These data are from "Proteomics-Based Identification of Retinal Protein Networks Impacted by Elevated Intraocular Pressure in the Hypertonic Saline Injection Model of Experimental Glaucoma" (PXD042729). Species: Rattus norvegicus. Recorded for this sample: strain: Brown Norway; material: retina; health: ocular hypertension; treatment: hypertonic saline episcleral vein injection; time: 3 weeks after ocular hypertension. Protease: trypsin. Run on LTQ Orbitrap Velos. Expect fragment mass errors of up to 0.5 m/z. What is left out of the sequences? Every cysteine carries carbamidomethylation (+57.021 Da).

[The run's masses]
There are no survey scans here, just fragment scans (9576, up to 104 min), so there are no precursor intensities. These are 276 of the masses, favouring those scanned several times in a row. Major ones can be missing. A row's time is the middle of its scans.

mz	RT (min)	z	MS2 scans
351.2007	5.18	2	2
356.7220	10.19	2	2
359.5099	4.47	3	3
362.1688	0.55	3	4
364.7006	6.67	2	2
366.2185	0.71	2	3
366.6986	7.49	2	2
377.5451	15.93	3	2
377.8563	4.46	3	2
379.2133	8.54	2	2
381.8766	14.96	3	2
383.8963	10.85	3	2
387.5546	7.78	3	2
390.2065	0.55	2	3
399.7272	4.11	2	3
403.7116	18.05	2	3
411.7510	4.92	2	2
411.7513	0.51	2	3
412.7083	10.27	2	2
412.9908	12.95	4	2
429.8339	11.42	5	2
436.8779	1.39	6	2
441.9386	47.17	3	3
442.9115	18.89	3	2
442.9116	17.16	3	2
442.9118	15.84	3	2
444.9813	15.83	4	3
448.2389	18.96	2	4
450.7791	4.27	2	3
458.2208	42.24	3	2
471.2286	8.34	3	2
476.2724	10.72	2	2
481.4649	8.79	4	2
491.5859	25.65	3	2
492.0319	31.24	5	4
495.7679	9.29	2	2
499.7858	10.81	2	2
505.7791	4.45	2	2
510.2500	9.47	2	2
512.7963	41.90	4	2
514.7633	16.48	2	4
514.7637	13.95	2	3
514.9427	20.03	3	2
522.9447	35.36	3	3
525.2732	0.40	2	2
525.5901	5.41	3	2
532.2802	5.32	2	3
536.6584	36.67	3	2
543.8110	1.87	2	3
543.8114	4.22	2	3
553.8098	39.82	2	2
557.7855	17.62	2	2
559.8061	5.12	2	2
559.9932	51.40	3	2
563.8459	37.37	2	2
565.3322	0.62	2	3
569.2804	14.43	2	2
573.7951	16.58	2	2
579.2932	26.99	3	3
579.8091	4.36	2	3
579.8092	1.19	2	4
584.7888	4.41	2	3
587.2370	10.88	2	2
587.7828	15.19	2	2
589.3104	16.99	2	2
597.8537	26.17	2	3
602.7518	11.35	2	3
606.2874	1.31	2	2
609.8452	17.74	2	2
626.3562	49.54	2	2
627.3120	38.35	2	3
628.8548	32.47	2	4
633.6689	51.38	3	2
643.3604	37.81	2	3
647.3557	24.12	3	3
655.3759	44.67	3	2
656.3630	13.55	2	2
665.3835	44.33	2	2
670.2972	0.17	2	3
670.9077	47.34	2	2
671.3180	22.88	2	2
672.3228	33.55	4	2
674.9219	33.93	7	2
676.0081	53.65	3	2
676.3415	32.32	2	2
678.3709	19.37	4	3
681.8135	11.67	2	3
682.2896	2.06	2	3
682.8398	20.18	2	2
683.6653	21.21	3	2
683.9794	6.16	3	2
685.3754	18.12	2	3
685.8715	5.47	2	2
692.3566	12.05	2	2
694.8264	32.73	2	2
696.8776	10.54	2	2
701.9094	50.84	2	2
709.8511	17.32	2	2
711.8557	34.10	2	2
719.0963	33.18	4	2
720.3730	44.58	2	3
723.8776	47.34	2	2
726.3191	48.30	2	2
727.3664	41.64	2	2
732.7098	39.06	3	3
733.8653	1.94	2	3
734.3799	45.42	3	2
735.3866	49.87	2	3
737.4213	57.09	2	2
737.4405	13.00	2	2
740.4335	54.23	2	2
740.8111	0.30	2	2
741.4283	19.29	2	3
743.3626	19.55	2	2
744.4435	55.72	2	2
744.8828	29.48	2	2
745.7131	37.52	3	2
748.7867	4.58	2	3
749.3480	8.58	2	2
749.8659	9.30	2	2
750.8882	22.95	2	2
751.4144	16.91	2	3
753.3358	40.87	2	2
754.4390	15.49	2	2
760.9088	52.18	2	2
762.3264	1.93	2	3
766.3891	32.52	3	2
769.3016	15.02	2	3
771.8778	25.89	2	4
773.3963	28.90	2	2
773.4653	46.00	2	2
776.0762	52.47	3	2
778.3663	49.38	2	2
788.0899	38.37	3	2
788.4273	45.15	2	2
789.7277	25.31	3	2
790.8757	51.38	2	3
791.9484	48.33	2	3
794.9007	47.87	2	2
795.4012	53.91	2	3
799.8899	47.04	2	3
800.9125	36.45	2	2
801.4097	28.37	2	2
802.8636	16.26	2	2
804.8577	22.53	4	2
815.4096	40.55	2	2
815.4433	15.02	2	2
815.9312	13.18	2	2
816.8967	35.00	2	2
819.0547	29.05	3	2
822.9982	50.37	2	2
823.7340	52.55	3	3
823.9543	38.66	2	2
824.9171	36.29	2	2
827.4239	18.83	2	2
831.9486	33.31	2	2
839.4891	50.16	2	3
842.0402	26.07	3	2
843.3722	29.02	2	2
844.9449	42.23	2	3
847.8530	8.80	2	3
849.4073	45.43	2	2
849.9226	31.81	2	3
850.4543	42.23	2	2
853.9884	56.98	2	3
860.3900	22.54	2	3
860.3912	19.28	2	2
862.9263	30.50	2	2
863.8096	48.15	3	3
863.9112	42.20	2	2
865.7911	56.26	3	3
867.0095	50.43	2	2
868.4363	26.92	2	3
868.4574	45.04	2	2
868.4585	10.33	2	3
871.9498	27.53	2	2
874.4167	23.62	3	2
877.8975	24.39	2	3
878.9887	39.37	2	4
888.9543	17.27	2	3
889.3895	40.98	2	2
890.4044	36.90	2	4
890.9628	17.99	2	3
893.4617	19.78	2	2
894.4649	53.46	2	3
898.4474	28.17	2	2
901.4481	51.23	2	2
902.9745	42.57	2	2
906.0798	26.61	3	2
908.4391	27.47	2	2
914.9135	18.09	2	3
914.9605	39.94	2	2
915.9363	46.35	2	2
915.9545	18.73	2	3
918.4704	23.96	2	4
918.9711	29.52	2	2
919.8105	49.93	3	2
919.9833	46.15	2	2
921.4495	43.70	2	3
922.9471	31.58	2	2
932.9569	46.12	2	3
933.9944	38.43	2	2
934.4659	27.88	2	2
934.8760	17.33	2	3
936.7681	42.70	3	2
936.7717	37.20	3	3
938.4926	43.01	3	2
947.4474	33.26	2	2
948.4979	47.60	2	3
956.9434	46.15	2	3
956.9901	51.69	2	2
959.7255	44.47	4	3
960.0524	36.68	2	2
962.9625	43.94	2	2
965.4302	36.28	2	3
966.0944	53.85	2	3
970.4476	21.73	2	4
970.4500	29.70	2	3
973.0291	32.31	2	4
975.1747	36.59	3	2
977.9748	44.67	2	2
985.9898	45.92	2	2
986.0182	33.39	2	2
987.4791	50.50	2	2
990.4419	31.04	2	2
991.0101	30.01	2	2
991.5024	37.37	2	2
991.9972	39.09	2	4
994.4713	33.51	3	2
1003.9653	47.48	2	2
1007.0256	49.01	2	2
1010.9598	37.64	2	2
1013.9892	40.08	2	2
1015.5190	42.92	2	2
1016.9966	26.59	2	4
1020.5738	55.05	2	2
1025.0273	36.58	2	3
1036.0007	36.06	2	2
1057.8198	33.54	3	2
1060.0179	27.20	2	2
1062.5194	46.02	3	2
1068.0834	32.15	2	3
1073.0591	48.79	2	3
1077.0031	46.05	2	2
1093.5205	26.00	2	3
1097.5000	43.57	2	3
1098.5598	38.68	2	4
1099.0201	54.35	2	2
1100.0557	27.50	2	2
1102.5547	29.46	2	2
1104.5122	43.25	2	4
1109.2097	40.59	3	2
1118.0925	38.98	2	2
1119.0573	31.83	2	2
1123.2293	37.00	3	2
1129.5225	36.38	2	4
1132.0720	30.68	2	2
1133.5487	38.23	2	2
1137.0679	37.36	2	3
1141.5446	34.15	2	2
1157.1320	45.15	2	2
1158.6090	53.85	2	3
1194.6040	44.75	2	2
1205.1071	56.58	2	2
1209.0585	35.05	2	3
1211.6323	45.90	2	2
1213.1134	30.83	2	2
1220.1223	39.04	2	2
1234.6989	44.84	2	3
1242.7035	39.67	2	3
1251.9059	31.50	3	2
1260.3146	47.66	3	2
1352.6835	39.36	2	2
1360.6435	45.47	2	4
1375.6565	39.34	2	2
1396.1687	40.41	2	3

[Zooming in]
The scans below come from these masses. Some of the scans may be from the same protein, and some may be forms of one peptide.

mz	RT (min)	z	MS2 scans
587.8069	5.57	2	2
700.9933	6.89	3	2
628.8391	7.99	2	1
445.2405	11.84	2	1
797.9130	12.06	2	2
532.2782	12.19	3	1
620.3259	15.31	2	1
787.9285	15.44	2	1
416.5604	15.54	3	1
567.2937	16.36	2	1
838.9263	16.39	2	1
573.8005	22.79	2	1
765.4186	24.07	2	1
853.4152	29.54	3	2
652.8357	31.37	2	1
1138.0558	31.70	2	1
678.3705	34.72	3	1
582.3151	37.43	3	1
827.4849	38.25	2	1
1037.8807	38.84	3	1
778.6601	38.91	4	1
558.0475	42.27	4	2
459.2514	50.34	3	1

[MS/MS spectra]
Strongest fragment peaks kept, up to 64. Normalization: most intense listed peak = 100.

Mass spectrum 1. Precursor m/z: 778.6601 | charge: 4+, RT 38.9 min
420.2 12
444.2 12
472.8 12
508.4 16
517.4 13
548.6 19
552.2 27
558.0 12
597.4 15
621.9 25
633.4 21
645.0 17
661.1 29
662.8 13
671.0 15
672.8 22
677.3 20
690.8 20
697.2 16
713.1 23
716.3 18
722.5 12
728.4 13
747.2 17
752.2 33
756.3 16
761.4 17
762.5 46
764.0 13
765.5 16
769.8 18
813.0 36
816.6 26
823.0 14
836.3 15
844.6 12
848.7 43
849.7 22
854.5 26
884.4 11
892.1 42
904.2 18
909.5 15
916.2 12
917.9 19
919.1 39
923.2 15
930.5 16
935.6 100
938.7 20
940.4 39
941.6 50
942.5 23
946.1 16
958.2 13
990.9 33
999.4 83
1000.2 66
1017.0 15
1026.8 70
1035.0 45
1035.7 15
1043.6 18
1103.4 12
Top candidate: SKVQSLTDALAQSSASLTSSQDKNLYLQK
Confidence in the match: confident
Source protein: Ciliary rootlet coiled-coil, rootletin (Crocc, A0A8I5ZM97)
Fragment ions: 813.0: y14^2, 848.7: y15^2, 892.1: y16^2, 935.6: y17^2, 999.4: y18^2, 1035.0: y19^2, 752.2: y21^3, 930.5: b9, 1043.6: b10, 558.0: b11^2, 621.9: b12^2, 844.6: b17^2, 938.7: b19^2

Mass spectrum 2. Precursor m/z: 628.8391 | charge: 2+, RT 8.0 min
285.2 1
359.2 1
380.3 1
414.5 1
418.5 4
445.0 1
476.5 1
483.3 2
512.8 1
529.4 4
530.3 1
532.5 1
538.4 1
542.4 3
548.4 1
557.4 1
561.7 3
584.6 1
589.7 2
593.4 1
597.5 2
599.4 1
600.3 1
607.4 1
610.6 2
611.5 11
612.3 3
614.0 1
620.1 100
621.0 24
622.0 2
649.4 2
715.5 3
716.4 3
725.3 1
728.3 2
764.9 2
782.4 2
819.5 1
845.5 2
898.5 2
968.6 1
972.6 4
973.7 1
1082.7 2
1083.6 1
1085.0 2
Top candidate: QRQEGEAVALR
Confidence in the match: confident
Source protein: Ciliary rootlet coiled-coil, rootletin (Crocc, A0A8I5ZM97)
Fragment ions: 529.4: y5, 715.5: y7, 972.6: y9, 542.4: b4, 620.1: prec-H2O^2, 530.3: y5 13C, 973.7: y9 13C

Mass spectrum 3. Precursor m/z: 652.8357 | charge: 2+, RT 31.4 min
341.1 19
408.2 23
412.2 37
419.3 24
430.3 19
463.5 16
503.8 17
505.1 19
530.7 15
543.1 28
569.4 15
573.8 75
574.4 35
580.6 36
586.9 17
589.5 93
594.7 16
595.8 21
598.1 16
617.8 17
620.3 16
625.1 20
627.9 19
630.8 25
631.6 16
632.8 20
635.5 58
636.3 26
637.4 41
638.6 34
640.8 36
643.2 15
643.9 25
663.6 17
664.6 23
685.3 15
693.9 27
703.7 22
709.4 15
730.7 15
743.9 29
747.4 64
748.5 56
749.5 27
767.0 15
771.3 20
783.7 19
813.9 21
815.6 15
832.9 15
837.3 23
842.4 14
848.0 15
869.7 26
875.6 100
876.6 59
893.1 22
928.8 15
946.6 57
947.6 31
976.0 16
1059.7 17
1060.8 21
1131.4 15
Top candidate: SASLAQVNDMLR
Confidence in the match: confident
Source protein: Ciliary rootlet coiled-coil, rootletin (Crocc, A0A8I5ZM97)
Fragment ions: 419.3: y3, 747.4: y6, 875.6: y7, 946.6: y8, 1059.7: y9, 573.8: y10^2, 430.3: b5, 771.3: b8, 412.2: b5-H2O, 643.9: prec-H2O^2, 876.6: y7 13C, 947.6: y8 13C

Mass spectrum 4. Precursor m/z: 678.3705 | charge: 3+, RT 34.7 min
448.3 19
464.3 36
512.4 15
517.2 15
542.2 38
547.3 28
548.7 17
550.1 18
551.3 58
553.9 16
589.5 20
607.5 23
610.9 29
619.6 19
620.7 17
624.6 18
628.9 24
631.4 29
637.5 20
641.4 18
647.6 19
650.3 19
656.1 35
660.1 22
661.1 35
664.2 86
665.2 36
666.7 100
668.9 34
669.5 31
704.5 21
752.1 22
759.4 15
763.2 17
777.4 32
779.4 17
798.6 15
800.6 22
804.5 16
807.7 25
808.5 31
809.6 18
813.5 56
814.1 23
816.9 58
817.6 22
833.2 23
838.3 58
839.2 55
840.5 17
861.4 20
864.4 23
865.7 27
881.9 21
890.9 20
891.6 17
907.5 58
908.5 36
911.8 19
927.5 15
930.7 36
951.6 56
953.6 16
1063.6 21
Top candidate: LRLEKEALESSLFDVQR
Confidence in the match: confident
Source protein: Ciliary rootlet coiled-coil, rootletin (Crocc, A0A8I5ZM97)
Fragment ions: 517.2: y4, 664.2: y5, 777.4: y6, 864.4: y7, 951.6: y8, 551.3: y14^3, 512.4: b4, 840.5: b7, 953.6: b8, 542.2: b9^2, 628.9: b11^2, 759.4: y6-H2O or b13^2, 665.2: y5 13C

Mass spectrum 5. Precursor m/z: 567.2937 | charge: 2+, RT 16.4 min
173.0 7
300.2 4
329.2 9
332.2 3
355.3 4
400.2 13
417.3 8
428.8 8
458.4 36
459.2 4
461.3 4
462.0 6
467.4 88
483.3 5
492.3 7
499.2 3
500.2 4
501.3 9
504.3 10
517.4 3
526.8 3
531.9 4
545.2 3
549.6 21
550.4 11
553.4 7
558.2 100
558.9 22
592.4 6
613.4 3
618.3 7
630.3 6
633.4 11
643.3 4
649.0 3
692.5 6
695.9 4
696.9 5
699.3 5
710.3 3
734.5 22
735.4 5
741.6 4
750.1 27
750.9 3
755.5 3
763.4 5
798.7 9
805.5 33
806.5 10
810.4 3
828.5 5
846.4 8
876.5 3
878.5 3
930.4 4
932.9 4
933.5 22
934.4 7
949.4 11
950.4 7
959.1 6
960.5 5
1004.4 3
Top candidate: SLQATESELR
Confidence in the match: confident
Source protein: Ciliary rootlet coiled-coil, rootletin (Crocc, A0A8I5ZM97)
Fragment ions: 417.3: y3, 504.3: y4, 633.4: y5, 734.5: y6, 805.5: y7, 933.5: y8, 467.4: y8^2, 329.2: b3, 400.2: b4, 501.3: b5, 630.3: b6, 846.4: b8, 458.4: y8-H2O^2, 483.3: b5-H2O, 613.4: b6-NH3, 699.3: b7-H2O, 828.5: b8-H2O, 558.2: prec-H2O^2, 735.4: y6 13C, 806.5: y7 13C, 934.4: y8 13C

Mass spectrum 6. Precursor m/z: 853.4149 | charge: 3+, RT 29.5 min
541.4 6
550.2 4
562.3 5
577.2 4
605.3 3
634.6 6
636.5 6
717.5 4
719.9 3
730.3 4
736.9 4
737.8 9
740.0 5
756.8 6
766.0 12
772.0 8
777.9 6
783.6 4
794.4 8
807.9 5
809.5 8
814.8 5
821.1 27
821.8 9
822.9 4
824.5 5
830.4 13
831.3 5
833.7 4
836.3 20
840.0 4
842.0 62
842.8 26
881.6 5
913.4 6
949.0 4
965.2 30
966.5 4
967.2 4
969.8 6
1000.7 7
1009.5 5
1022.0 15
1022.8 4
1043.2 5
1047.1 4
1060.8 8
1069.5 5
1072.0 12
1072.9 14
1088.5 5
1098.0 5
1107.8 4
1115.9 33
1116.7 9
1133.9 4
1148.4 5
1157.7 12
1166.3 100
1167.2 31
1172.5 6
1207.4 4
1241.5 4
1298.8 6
Top candidate: VQTSTLSQQLAEMEAERDHAASR
Confidence in the match: fairly confident
Source protein: Ciliary rootlet coiled-coil, rootletin (Crocc, A0A8I5ZM97)
Fragment ions: 541.4: y5, 965.2: y17^2, 1022.0: y18^2, 1072.0: y19^2, 1115.9: y20^2, 1166.3: y21^2, 717.5: b7, 1157.7: b11, 809.5: b15^2, 1009.5: b18^2, 794.4: y7-H2O

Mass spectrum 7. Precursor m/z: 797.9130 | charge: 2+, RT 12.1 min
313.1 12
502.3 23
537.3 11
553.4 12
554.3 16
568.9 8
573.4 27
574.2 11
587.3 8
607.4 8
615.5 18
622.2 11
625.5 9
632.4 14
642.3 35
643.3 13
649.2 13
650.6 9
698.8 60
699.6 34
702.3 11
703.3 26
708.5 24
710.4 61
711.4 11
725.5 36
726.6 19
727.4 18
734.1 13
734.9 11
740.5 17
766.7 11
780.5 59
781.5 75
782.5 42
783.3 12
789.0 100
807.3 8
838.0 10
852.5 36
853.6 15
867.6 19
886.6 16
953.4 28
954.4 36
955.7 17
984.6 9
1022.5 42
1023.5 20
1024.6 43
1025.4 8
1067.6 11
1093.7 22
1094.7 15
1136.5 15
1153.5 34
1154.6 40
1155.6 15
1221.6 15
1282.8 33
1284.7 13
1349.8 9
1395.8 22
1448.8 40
Top candidate: AQLEEATAAHAQQVK
Confidence in the match: confident
Source protein: Ciliary rootlet coiled-coil, rootletin (Crocc, A0A8I5ZM97)
Fragment ions: 502.3: y4, 573.4: y5, 710.4: y6, 781.5: y7, 852.5: y8, 953.4: y9, 1024.6: y10, 1153.5: y11, 1282.8: y12, 1395.8: y13, 698.8: y13^2, 313.1: b3, 642.3: b6, 1022.5: b10, 1093.7: b11, 1221.6: b12, 1349.8: b13, 1448.8: b14, 553.4: b5-H2O, 554.3: b5-NH3, 625.5: b6-NH3, 789.0: prec-H2O^2, 643.3: b6 13C, 711.4: y6 13C, 782.5: y7 13C, 853.6: y8 13C, 1023.5: b10 13C, 1025.4: y10 13C, 1094.7: b11 13C

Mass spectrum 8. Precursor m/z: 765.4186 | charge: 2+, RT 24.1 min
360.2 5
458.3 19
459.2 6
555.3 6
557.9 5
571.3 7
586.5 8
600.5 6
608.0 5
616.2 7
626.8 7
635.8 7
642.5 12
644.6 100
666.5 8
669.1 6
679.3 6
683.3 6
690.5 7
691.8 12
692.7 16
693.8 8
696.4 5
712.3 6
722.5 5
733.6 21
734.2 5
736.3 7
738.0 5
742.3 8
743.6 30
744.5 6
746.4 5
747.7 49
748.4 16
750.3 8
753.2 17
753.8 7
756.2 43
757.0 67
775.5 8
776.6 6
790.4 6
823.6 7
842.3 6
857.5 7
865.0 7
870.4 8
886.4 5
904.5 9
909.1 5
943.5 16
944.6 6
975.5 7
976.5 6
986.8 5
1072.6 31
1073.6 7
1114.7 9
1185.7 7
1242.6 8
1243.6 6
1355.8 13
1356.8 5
Top candidate: LEGVRAETSELGLR
Confidence in the match: confident
Source protein: Ciliary rootlet coiled-coil, rootletin (Crocc, A0A8I5ZM97)
Fragment ions: 458.3: y4, 775.5: y7, 904.5: y8, 975.5: y9, 644.6: y12^2, 555.3: b5, 943.5: b9, 1072.6: b10, 1185.7: b11, 1242.6: b12, 1355.8: b13, 886.4: y8-H2O, 1114.7: y10-NH3, 756.2: prec-H2O^2, 459.2: y4 13C, 944.6: b9 13C, 1073.6: b10 13C, 1243.6: b12 13C, 1356.8: b13 13C

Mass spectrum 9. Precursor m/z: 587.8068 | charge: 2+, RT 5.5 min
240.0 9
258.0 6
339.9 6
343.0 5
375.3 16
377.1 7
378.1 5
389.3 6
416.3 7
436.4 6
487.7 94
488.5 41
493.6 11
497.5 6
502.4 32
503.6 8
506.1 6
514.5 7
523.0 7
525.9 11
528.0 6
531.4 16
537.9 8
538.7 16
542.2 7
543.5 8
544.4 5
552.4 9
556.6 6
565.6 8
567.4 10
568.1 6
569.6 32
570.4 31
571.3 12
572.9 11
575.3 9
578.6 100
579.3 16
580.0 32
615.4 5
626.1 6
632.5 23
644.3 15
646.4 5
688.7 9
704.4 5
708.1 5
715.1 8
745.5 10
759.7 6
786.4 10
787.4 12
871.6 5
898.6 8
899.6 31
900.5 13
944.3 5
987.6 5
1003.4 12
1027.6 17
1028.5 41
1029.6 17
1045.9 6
Top candidate: AESRAEAALEK
Confidence in the match: confident
Source protein: Ciliary rootlet coiled-coil, rootletin (Crocc, A0A8I5ZM97)
Fragment ions: 389.3: y3, 531.4: y5, 487.7: y9^2, 552.4: y10^2, 644.3: b6, 786.4: b8, 899.6: b9, 1028.5: b10, 416.3: a4, 578.6: prec-H2O^2, 900.5: b9 13C, 1029.6: b10 13C

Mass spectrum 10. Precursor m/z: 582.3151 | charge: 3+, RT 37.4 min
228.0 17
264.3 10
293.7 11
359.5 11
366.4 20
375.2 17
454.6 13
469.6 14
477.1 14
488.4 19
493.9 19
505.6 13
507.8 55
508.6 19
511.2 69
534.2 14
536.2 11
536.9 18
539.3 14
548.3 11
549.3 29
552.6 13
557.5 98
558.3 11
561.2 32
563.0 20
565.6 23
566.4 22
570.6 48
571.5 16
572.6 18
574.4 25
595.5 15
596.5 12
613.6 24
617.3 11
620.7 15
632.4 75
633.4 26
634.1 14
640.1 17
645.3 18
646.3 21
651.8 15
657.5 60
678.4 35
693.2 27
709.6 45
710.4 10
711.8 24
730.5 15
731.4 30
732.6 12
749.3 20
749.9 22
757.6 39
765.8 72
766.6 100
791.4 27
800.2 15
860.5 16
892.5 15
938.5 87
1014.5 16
Top candidate: DVLQTEKAEVAEALTK
Confidence in the match: confident
Source protein: Ciliary rootlet coiled-coil, rootletin (Crocc, A0A8I5ZM97)
Fragment ions: 561.2: y5, 632.4: y6, 731.4: y7, 366.4: y7^2, 860.5: y8, 645.3: y12^2, 709.6: y13^2, 765.8: y14^2, 511.2: y14^3, 1014.5: b9, 507.8: b9^2, 657.5: b12^2, 693.2: b13^2, 800.2: b15^2, 539.3: b5-H2O, 557.5: b10^2 or b5, 633.4: y6 13C, 732.6: y7 13C

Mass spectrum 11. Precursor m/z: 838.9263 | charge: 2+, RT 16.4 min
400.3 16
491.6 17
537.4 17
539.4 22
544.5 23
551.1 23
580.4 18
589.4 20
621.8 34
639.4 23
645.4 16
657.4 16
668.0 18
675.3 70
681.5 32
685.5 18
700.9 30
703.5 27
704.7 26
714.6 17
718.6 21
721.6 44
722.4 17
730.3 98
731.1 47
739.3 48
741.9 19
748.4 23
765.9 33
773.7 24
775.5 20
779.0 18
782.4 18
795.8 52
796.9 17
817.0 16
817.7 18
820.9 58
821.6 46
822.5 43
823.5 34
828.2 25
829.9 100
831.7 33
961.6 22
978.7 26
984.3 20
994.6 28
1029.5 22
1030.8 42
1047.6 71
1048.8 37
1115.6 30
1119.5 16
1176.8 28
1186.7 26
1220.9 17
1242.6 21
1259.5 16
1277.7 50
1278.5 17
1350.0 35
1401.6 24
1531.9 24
Relative to scan 5, the neutral mass is about 543.27 Da heavier. The peaks in common include that scan's b4. Shifted by that mass, divided by the ion's charge: that scan's y4 to 1047.6 (y9 here), y6 to 1277.7 (y11 here), y8^2 to 739.3 (y13^2 here).
Top candidate: SLQATESELRASQEK
Confidence in the match: confident
Source protein: Ciliary rootlet coiled-coil, rootletin (Crocc, A0A8I5ZM97)
Fragment ions: 831.7: y7, 1047.6: y9, 1277.7: y11, 639.4: y11^2, 675.3: y12^2, 739.3: y13^2, 795.8: y14^2, 400.3: b4, 1115.6: b10, 1186.7: b11, 829.9: prec-H2O^2

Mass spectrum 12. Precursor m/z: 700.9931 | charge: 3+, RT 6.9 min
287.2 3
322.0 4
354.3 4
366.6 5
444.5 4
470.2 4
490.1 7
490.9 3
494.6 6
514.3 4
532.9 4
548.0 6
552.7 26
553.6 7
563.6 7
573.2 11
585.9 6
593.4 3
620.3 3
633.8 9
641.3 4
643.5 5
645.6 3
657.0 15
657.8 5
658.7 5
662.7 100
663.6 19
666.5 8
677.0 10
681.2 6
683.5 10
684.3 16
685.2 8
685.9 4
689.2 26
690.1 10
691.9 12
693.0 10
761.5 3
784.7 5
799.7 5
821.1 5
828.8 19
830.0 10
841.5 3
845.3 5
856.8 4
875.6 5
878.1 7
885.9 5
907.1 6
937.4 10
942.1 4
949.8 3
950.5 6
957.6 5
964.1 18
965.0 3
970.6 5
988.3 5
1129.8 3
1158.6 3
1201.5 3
Top candidate: DSQDSSEAHRQEASELRR
Confidence in the match: confident
Source protein: Ciliary rootlet coiled-coil, rootletin (Crocc, A0A8I5ZM97)
Fragment ions: 828.8: y14^2, 552.7: y14^3, 633.8: y16^3, 662.7: y17^3, 620.3: b6, 685.9: b12^2, 964.1: b17^2, 573.2: y4 or y9^2, 677.0: y11^2 or b12-H2O^2

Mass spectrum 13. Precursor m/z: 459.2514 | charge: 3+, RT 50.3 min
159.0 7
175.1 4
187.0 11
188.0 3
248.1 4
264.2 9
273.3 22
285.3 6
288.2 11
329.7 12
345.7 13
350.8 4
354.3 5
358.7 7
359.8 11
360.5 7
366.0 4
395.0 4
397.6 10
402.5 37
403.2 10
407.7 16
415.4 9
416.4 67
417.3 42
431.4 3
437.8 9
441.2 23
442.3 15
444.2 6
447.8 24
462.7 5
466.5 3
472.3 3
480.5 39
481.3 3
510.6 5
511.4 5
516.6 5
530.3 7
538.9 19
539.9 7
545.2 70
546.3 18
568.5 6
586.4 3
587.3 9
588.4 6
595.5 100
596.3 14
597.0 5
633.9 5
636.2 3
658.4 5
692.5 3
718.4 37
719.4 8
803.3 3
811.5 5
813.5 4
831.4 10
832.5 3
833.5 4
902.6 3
Top candidate: DALRDFLQELR
Confidence in the match: confident
Source protein: Ciliary rootlet coiled-coil, rootletin (Crocc, A0A8I5ZM97)
Fragment ions: 175.1: y1, 288.2: y2, 417.3: y3, 545.2: y4, 273.3: y4^2, 658.4: y5, 329.7: y5^2, 538.9: y8^2, 595.5: y9^2, 397.6: y9^3, 187.0: b2, 718.4: b6, 831.4: b7, 416.4: b7^2, 480.5: b8^2, 159.0: a2, 359.8: b6^2 or y8^3, 407.7: b7-NH3^2 or b7-H2O^2, 546.3: y4 13C, 719.4: b6 13C, 832.5: b7 13C

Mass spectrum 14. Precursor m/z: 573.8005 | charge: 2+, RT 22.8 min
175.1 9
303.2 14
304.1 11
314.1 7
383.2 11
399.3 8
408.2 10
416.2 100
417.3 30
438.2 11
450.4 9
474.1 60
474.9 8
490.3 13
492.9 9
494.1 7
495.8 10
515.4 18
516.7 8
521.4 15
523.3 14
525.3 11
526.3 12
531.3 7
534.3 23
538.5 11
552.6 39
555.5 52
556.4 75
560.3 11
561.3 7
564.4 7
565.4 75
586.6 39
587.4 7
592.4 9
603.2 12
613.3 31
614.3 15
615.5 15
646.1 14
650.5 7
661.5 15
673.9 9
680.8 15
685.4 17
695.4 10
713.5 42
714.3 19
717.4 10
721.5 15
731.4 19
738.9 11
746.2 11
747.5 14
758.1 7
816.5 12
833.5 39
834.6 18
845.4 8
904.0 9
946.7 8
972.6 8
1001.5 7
Top candidate: EALSCAVLQR
Confidence in the match: confident
Source protein: Ciliary rootlet coiled-coil, rootletin (Crocc, A0A8I5ZM97)
Fragment ions: 175.1: y1, 303.2: y2, 416.2: y3, 515.4: y4, 586.6: y5, 833.5: y7, 946.7: y8, 474.1: y8^2, 561.3: b5, 731.4: b7, 972.6: b9, 399.3: y3-NH3, 383.2: b4-H2O, 713.5: b7-H2O, 816.5: y7-NH3 or a8, 587.4: y5 13C, 714.3: b7-H2O 13C, 834.6: y7 13C

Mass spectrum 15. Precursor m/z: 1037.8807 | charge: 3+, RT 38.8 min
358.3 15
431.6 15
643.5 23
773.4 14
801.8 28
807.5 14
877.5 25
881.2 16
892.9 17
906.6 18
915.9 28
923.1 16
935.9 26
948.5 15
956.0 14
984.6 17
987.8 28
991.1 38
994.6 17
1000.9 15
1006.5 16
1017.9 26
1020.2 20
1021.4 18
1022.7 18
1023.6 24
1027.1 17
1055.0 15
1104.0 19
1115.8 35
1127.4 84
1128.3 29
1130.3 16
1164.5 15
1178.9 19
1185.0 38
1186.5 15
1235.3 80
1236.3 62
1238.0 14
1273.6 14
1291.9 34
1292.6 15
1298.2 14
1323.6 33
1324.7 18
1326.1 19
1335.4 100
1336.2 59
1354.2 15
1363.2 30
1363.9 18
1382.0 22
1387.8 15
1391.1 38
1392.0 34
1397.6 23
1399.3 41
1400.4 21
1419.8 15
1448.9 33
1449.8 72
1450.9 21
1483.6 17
Top candidate: SKVQSLTDALAQSSASLTSSQDKNLYLQK
Confidence in the match: fairly confident
Source protein: Ciliary rootlet coiled-coil, rootletin (Crocc, A0A8I5ZM97)
Fragment ions: 906.6: y7, 1323.6: y11, 935.9: y17^2, 1127.4: y21^2, 1185.0: y22^2, 1235.3: y23^2, 1291.9: y24^2, 1335.4: y25^2, 1399.3: y26^2, 1448.9: y27^2, 643.5: b6, 1104.0: b22^2, 1483.6: b28^2, 1324.7: y11 13C

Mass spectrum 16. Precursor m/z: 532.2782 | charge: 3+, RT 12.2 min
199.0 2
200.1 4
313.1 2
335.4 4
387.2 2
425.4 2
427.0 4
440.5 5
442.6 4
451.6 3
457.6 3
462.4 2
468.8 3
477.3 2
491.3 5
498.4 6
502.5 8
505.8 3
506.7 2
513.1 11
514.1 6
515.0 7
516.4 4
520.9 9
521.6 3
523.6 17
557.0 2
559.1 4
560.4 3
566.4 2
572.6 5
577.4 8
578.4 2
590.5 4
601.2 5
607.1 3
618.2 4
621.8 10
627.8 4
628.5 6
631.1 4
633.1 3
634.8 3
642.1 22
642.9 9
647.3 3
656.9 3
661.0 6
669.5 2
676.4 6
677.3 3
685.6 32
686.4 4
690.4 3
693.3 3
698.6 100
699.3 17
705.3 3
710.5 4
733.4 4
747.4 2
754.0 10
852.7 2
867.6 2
The same neutral mass as scan 7, at another charge and at about the same time. The peaks in common include that scan's y4, y6, y8 and y13^2.
Top candidate: AQLEEATAAHAQQVK
Confidence in the match: confident
Source protein: Ciliary rootlet coiled-coil, rootletin (Crocc, A0A8I5ZM97)
Fragment ions: 502.5: y4, 710.5: y6, 852.7: y8, 427.0: y8^2, 513.1: y10^2, 642.1: y12^2, 698.6: y13^2, 200.1: b2

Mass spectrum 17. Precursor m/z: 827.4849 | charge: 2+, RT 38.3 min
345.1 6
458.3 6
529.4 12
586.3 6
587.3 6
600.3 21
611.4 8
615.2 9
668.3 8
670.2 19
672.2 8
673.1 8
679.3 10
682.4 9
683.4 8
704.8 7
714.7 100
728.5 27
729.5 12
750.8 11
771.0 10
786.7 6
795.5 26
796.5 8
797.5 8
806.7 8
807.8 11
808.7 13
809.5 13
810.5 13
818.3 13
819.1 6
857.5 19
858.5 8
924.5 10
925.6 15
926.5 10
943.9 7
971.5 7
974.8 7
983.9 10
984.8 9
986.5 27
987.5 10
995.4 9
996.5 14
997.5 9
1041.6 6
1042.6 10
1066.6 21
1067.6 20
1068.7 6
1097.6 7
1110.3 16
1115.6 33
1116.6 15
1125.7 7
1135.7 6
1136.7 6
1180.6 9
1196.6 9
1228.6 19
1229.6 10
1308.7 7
Top candidate: LIAQLEEEKAALLGR
Confidence in the match: fairly confident
Source protein: Ciliary rootlet coiled-coil, rootletin (Crocc, A0A8I5ZM97)
Fragment ions: 345.1: y3, 458.3: y4, 529.4: y5, 600.3: y6, 728.5: y7, 857.5: y8, 986.5: y9, 1115.6: y10, 1228.6: y11, 615.2: y11^2, 714.7: y13^2, 771.0: y14^2, 668.3: b6, 797.5: b7, 1125.7: b10, 1196.6: b11, 729.5: y7 13C, 858.5: y8 13C, 987.5: y9 13C, 1116.6: y10 13C, 1229.6: y11 13C

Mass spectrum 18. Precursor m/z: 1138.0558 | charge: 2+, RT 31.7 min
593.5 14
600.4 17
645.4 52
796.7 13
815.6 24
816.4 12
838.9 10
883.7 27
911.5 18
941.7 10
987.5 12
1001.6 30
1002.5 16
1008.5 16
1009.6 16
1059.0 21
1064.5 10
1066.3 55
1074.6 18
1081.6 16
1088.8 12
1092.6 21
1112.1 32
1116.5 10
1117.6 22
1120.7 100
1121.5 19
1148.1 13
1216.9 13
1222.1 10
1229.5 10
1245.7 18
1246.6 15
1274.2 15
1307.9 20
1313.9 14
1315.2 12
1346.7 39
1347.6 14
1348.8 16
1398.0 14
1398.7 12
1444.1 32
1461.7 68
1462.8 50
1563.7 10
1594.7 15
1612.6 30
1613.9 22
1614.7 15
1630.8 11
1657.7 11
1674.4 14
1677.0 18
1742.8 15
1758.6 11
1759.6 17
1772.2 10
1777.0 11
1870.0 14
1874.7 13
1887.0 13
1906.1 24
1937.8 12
Top candidate: LQEQTTLDTEDGEGLQQTLR
Confidence in the match: confident
Source protein: Ciliary rootlet coiled-coil, rootletin (Crocc, A0A8I5ZM97)
Fragment ions: 645.4: y5, 815.6: y7, 1001.6: y9, 1116.5: y10, 1245.7: y11, 1346.7: y12, 1461.7: y13, 1777.0: y16, 1081.6: y19^2, 600.4: b5, 1630.8: b15, 911.5: b8-H2O, 1613.9: b15-NH3, 1870.0: b17-NH3, 1887.0: b17 or y17-H2O, 816.4: y7 13C, 1246.6: y11 13C, 1347.6: y12 13C, 1462.8: y13 13C

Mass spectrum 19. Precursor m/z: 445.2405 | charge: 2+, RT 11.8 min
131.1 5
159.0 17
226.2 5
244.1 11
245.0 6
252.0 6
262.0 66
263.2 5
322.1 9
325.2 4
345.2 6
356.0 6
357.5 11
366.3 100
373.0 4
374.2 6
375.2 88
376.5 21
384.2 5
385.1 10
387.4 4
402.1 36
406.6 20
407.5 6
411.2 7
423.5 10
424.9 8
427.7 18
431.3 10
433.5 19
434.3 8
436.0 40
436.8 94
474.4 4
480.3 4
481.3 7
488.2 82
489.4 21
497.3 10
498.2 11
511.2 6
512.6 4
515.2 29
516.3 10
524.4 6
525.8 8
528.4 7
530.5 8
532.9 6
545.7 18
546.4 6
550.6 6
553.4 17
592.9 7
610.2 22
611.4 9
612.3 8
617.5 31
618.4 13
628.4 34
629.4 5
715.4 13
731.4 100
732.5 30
Top candidate: SANEILSR
Confidence in the match: confident
Source protein: Ciliary rootlet coiled-coil, rootletin (Crocc, A0A8I5ZM97)
Fragment ions: 262.0: y2, 375.2: y3, 488.2: y4, 617.5: y5, 731.4: y6, 366.3: y6^2, 159.0: b2, 402.1: b4, 515.2: b5, 628.4: b6, 715.4: b7, 244.1: y2-H2O, 384.2: b4-H2O, 385.1: b4-NH3, 497.3: b5-H2O, 498.2: b5-NH3, 610.2: b6-H2O, 131.1: a2, 436.0: prec-H2O^2, 516.3: b5 13C, 611.4: b6-H2O 13C, 618.4: y5 13C, 629.4: b6 13C, 732.5: y6 13C

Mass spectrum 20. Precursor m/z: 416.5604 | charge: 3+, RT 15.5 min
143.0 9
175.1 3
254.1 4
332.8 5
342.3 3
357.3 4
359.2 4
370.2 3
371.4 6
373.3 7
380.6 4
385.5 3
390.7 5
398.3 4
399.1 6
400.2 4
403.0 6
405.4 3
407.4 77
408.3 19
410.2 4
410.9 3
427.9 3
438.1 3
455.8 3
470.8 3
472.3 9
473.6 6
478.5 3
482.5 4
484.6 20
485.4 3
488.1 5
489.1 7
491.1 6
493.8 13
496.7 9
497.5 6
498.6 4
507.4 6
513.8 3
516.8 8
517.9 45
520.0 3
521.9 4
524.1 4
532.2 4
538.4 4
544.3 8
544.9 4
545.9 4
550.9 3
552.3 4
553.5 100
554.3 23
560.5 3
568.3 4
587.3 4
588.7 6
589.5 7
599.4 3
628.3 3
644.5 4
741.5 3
Top candidate: AALDKELMTQK
Confidence in the match: confident
Source protein: Ciliary rootlet coiled-coil, rootletin (Crocc, A0A8I5ZM97)
Fragment ions: 507.4: y4, 496.7: y8^2, 553.5: y9^2, 143.0: b2, 628.3: b6, 741.5: b7

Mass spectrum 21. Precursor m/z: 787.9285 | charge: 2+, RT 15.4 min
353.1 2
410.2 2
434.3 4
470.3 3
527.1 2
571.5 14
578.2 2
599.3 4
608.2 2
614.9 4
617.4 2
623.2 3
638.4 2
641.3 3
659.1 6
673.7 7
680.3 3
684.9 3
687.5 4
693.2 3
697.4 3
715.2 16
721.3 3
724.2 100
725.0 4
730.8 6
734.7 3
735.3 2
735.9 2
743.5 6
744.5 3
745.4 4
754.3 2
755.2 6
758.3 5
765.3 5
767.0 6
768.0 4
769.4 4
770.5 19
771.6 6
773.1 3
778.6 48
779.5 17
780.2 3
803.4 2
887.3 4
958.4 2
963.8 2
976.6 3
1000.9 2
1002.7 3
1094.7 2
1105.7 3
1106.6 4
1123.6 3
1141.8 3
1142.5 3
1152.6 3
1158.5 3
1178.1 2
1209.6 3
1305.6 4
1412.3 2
Top candidate: LRAEEASLRDSLSK
Confidence in the match: confident
Source protein: Ciliary rootlet coiled-coil, rootletin (Crocc, A0A8I5ZM97)
Fragment ions: 434.3: y4, 976.6: y9, 1105.7: y10, 1305.6: y12, 470.3: b4, 599.3: b5, 1141.8: b10, 715.2: b13^2, 1123.6: b10-H2O, 571.5: b10^2 or a5, 778.6: prec-H2O^2

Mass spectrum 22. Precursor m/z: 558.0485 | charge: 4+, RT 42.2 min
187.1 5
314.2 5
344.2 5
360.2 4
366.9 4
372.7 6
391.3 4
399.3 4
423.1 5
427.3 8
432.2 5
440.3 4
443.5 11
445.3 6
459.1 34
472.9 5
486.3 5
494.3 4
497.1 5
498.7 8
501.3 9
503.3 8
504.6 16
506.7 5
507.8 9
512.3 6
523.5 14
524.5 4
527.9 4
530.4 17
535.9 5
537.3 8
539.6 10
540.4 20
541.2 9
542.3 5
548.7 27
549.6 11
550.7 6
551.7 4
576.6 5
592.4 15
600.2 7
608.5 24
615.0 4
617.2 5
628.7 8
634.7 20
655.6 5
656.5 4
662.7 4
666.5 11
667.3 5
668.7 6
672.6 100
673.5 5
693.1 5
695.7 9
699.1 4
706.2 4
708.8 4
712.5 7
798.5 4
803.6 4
Top candidate: DVLQTEKAEVAEALTKAEAGR
Confidence in the match: confident
Source protein: Ciliary rootlet coiled-coil, rootletin (Crocc, A0A8I5ZM97)
Fragment ions: 432.2: y4, 503.3: y5, 459.1: y9^2, 523.5: y10^2, 608.5: y12^2, 634.7: y18^3, 507.8: b9^2, 540.4: b5-NH3, 187.1: a2, 548.7: b10-NH3^2 or b10-H2O^2, 672.6: y19^3 or y13^2, 541.2: b5-NH3 13C

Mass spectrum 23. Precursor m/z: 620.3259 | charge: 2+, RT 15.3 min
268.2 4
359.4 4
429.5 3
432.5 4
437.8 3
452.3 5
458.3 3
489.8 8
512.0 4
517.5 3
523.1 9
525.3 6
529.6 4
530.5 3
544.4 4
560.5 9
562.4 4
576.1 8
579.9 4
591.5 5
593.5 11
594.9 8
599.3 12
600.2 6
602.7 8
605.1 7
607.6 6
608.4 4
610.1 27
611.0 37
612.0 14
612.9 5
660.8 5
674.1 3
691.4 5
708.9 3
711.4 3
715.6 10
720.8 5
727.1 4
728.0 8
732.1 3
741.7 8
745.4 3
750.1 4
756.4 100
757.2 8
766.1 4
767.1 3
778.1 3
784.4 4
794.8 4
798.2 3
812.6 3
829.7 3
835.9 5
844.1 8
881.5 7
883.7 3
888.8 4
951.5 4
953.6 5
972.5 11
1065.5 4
Against scan 2, this peptide measures about 17.03 Da lighter. Shared peaks include scan 2's y7 and y9. Shifted by that mass: that scan's b4 to 525.3.
Top candidate: (-17.03)-QRQEGEAVALR
Confidence in the match: confident
Source protein: Ciliary rootlet coiled-coil, rootletin (Crocc, A0A8I5ZM97)
Fragment ions: 359.4: y3, 458.3: y4, 715.6: y7, 972.5: y9, 268.2: b2, 525.3: b4, 711.4: b6, 881.5: b8, 1065.5: b10, 611.0: prec-H2O^2

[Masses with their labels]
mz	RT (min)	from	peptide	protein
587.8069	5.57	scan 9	AESRAEAALEK	Crocc
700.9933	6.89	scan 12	DSQDSSEAHRQEASELRR	Crocc
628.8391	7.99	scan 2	QRQEGEAVALR	Crocc
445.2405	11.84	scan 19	SANEILSR	Crocc
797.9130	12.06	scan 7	AQLEEATAAHAQQVK	Crocc
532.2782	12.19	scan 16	AQLEEATAAHAQQVK	Crocc
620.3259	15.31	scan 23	(-17.03)-QRQEGEAVALR	Crocc
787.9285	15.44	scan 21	LRAEEASLRDSLSK	Crocc
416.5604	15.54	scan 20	AALDKELMTQK	Crocc
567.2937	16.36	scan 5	SLQATESELR	Crocc
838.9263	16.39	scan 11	SLQATESELRASQEK	Crocc
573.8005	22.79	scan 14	EALSCAVLQR	Crocc
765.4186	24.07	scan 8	LEGVRAETSELGLR	Crocc
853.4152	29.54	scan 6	VQTSTLSQQLAEMEAERDHAASR	Crocc
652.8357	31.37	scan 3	SASLAQVNDMLR	Crocc
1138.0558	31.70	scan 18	LQEQTTLDTEDGEGLQQTLR	Crocc
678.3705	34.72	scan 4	LRLEKEALESSLFDVQR	Crocc
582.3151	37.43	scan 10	DVLQTEKAEVAEALTK	Crocc
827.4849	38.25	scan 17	LIAQLEEEKAALLGR	Crocc
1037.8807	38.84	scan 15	SKVQSLTDALAQSSASLTSSQDKNLYLQK	Crocc
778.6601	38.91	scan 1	SKVQSLTDALAQSSASLTSSQDKNLYLQK	Crocc
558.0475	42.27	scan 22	DVLQTEKAEVAEALTKAEAGR	Crocc
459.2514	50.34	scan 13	DALRDFLQELR	Crocc

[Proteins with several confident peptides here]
- Scans 1, 2, 3, 4, 5, 6, 7, 8, 9, 10, 11, 12, 13, 14, 15, 16, 17, 18, 19, 20, 21, 22 and 23: 20 peptides of Ciliary rootlet coiled-coil, rootletin (Crocc, A0A8I5ZM97). These scans cover residues 231-242, 351-361, 437-456, 598-605, 689-719, 729-742, 760-774, 904-920, 964-974, 1124-1138, 1188-1205, 1393-1406, 1503-1513, 1524-1546, 1602-1616, 1720-1748 and 1815-1825 of its 1986 residues.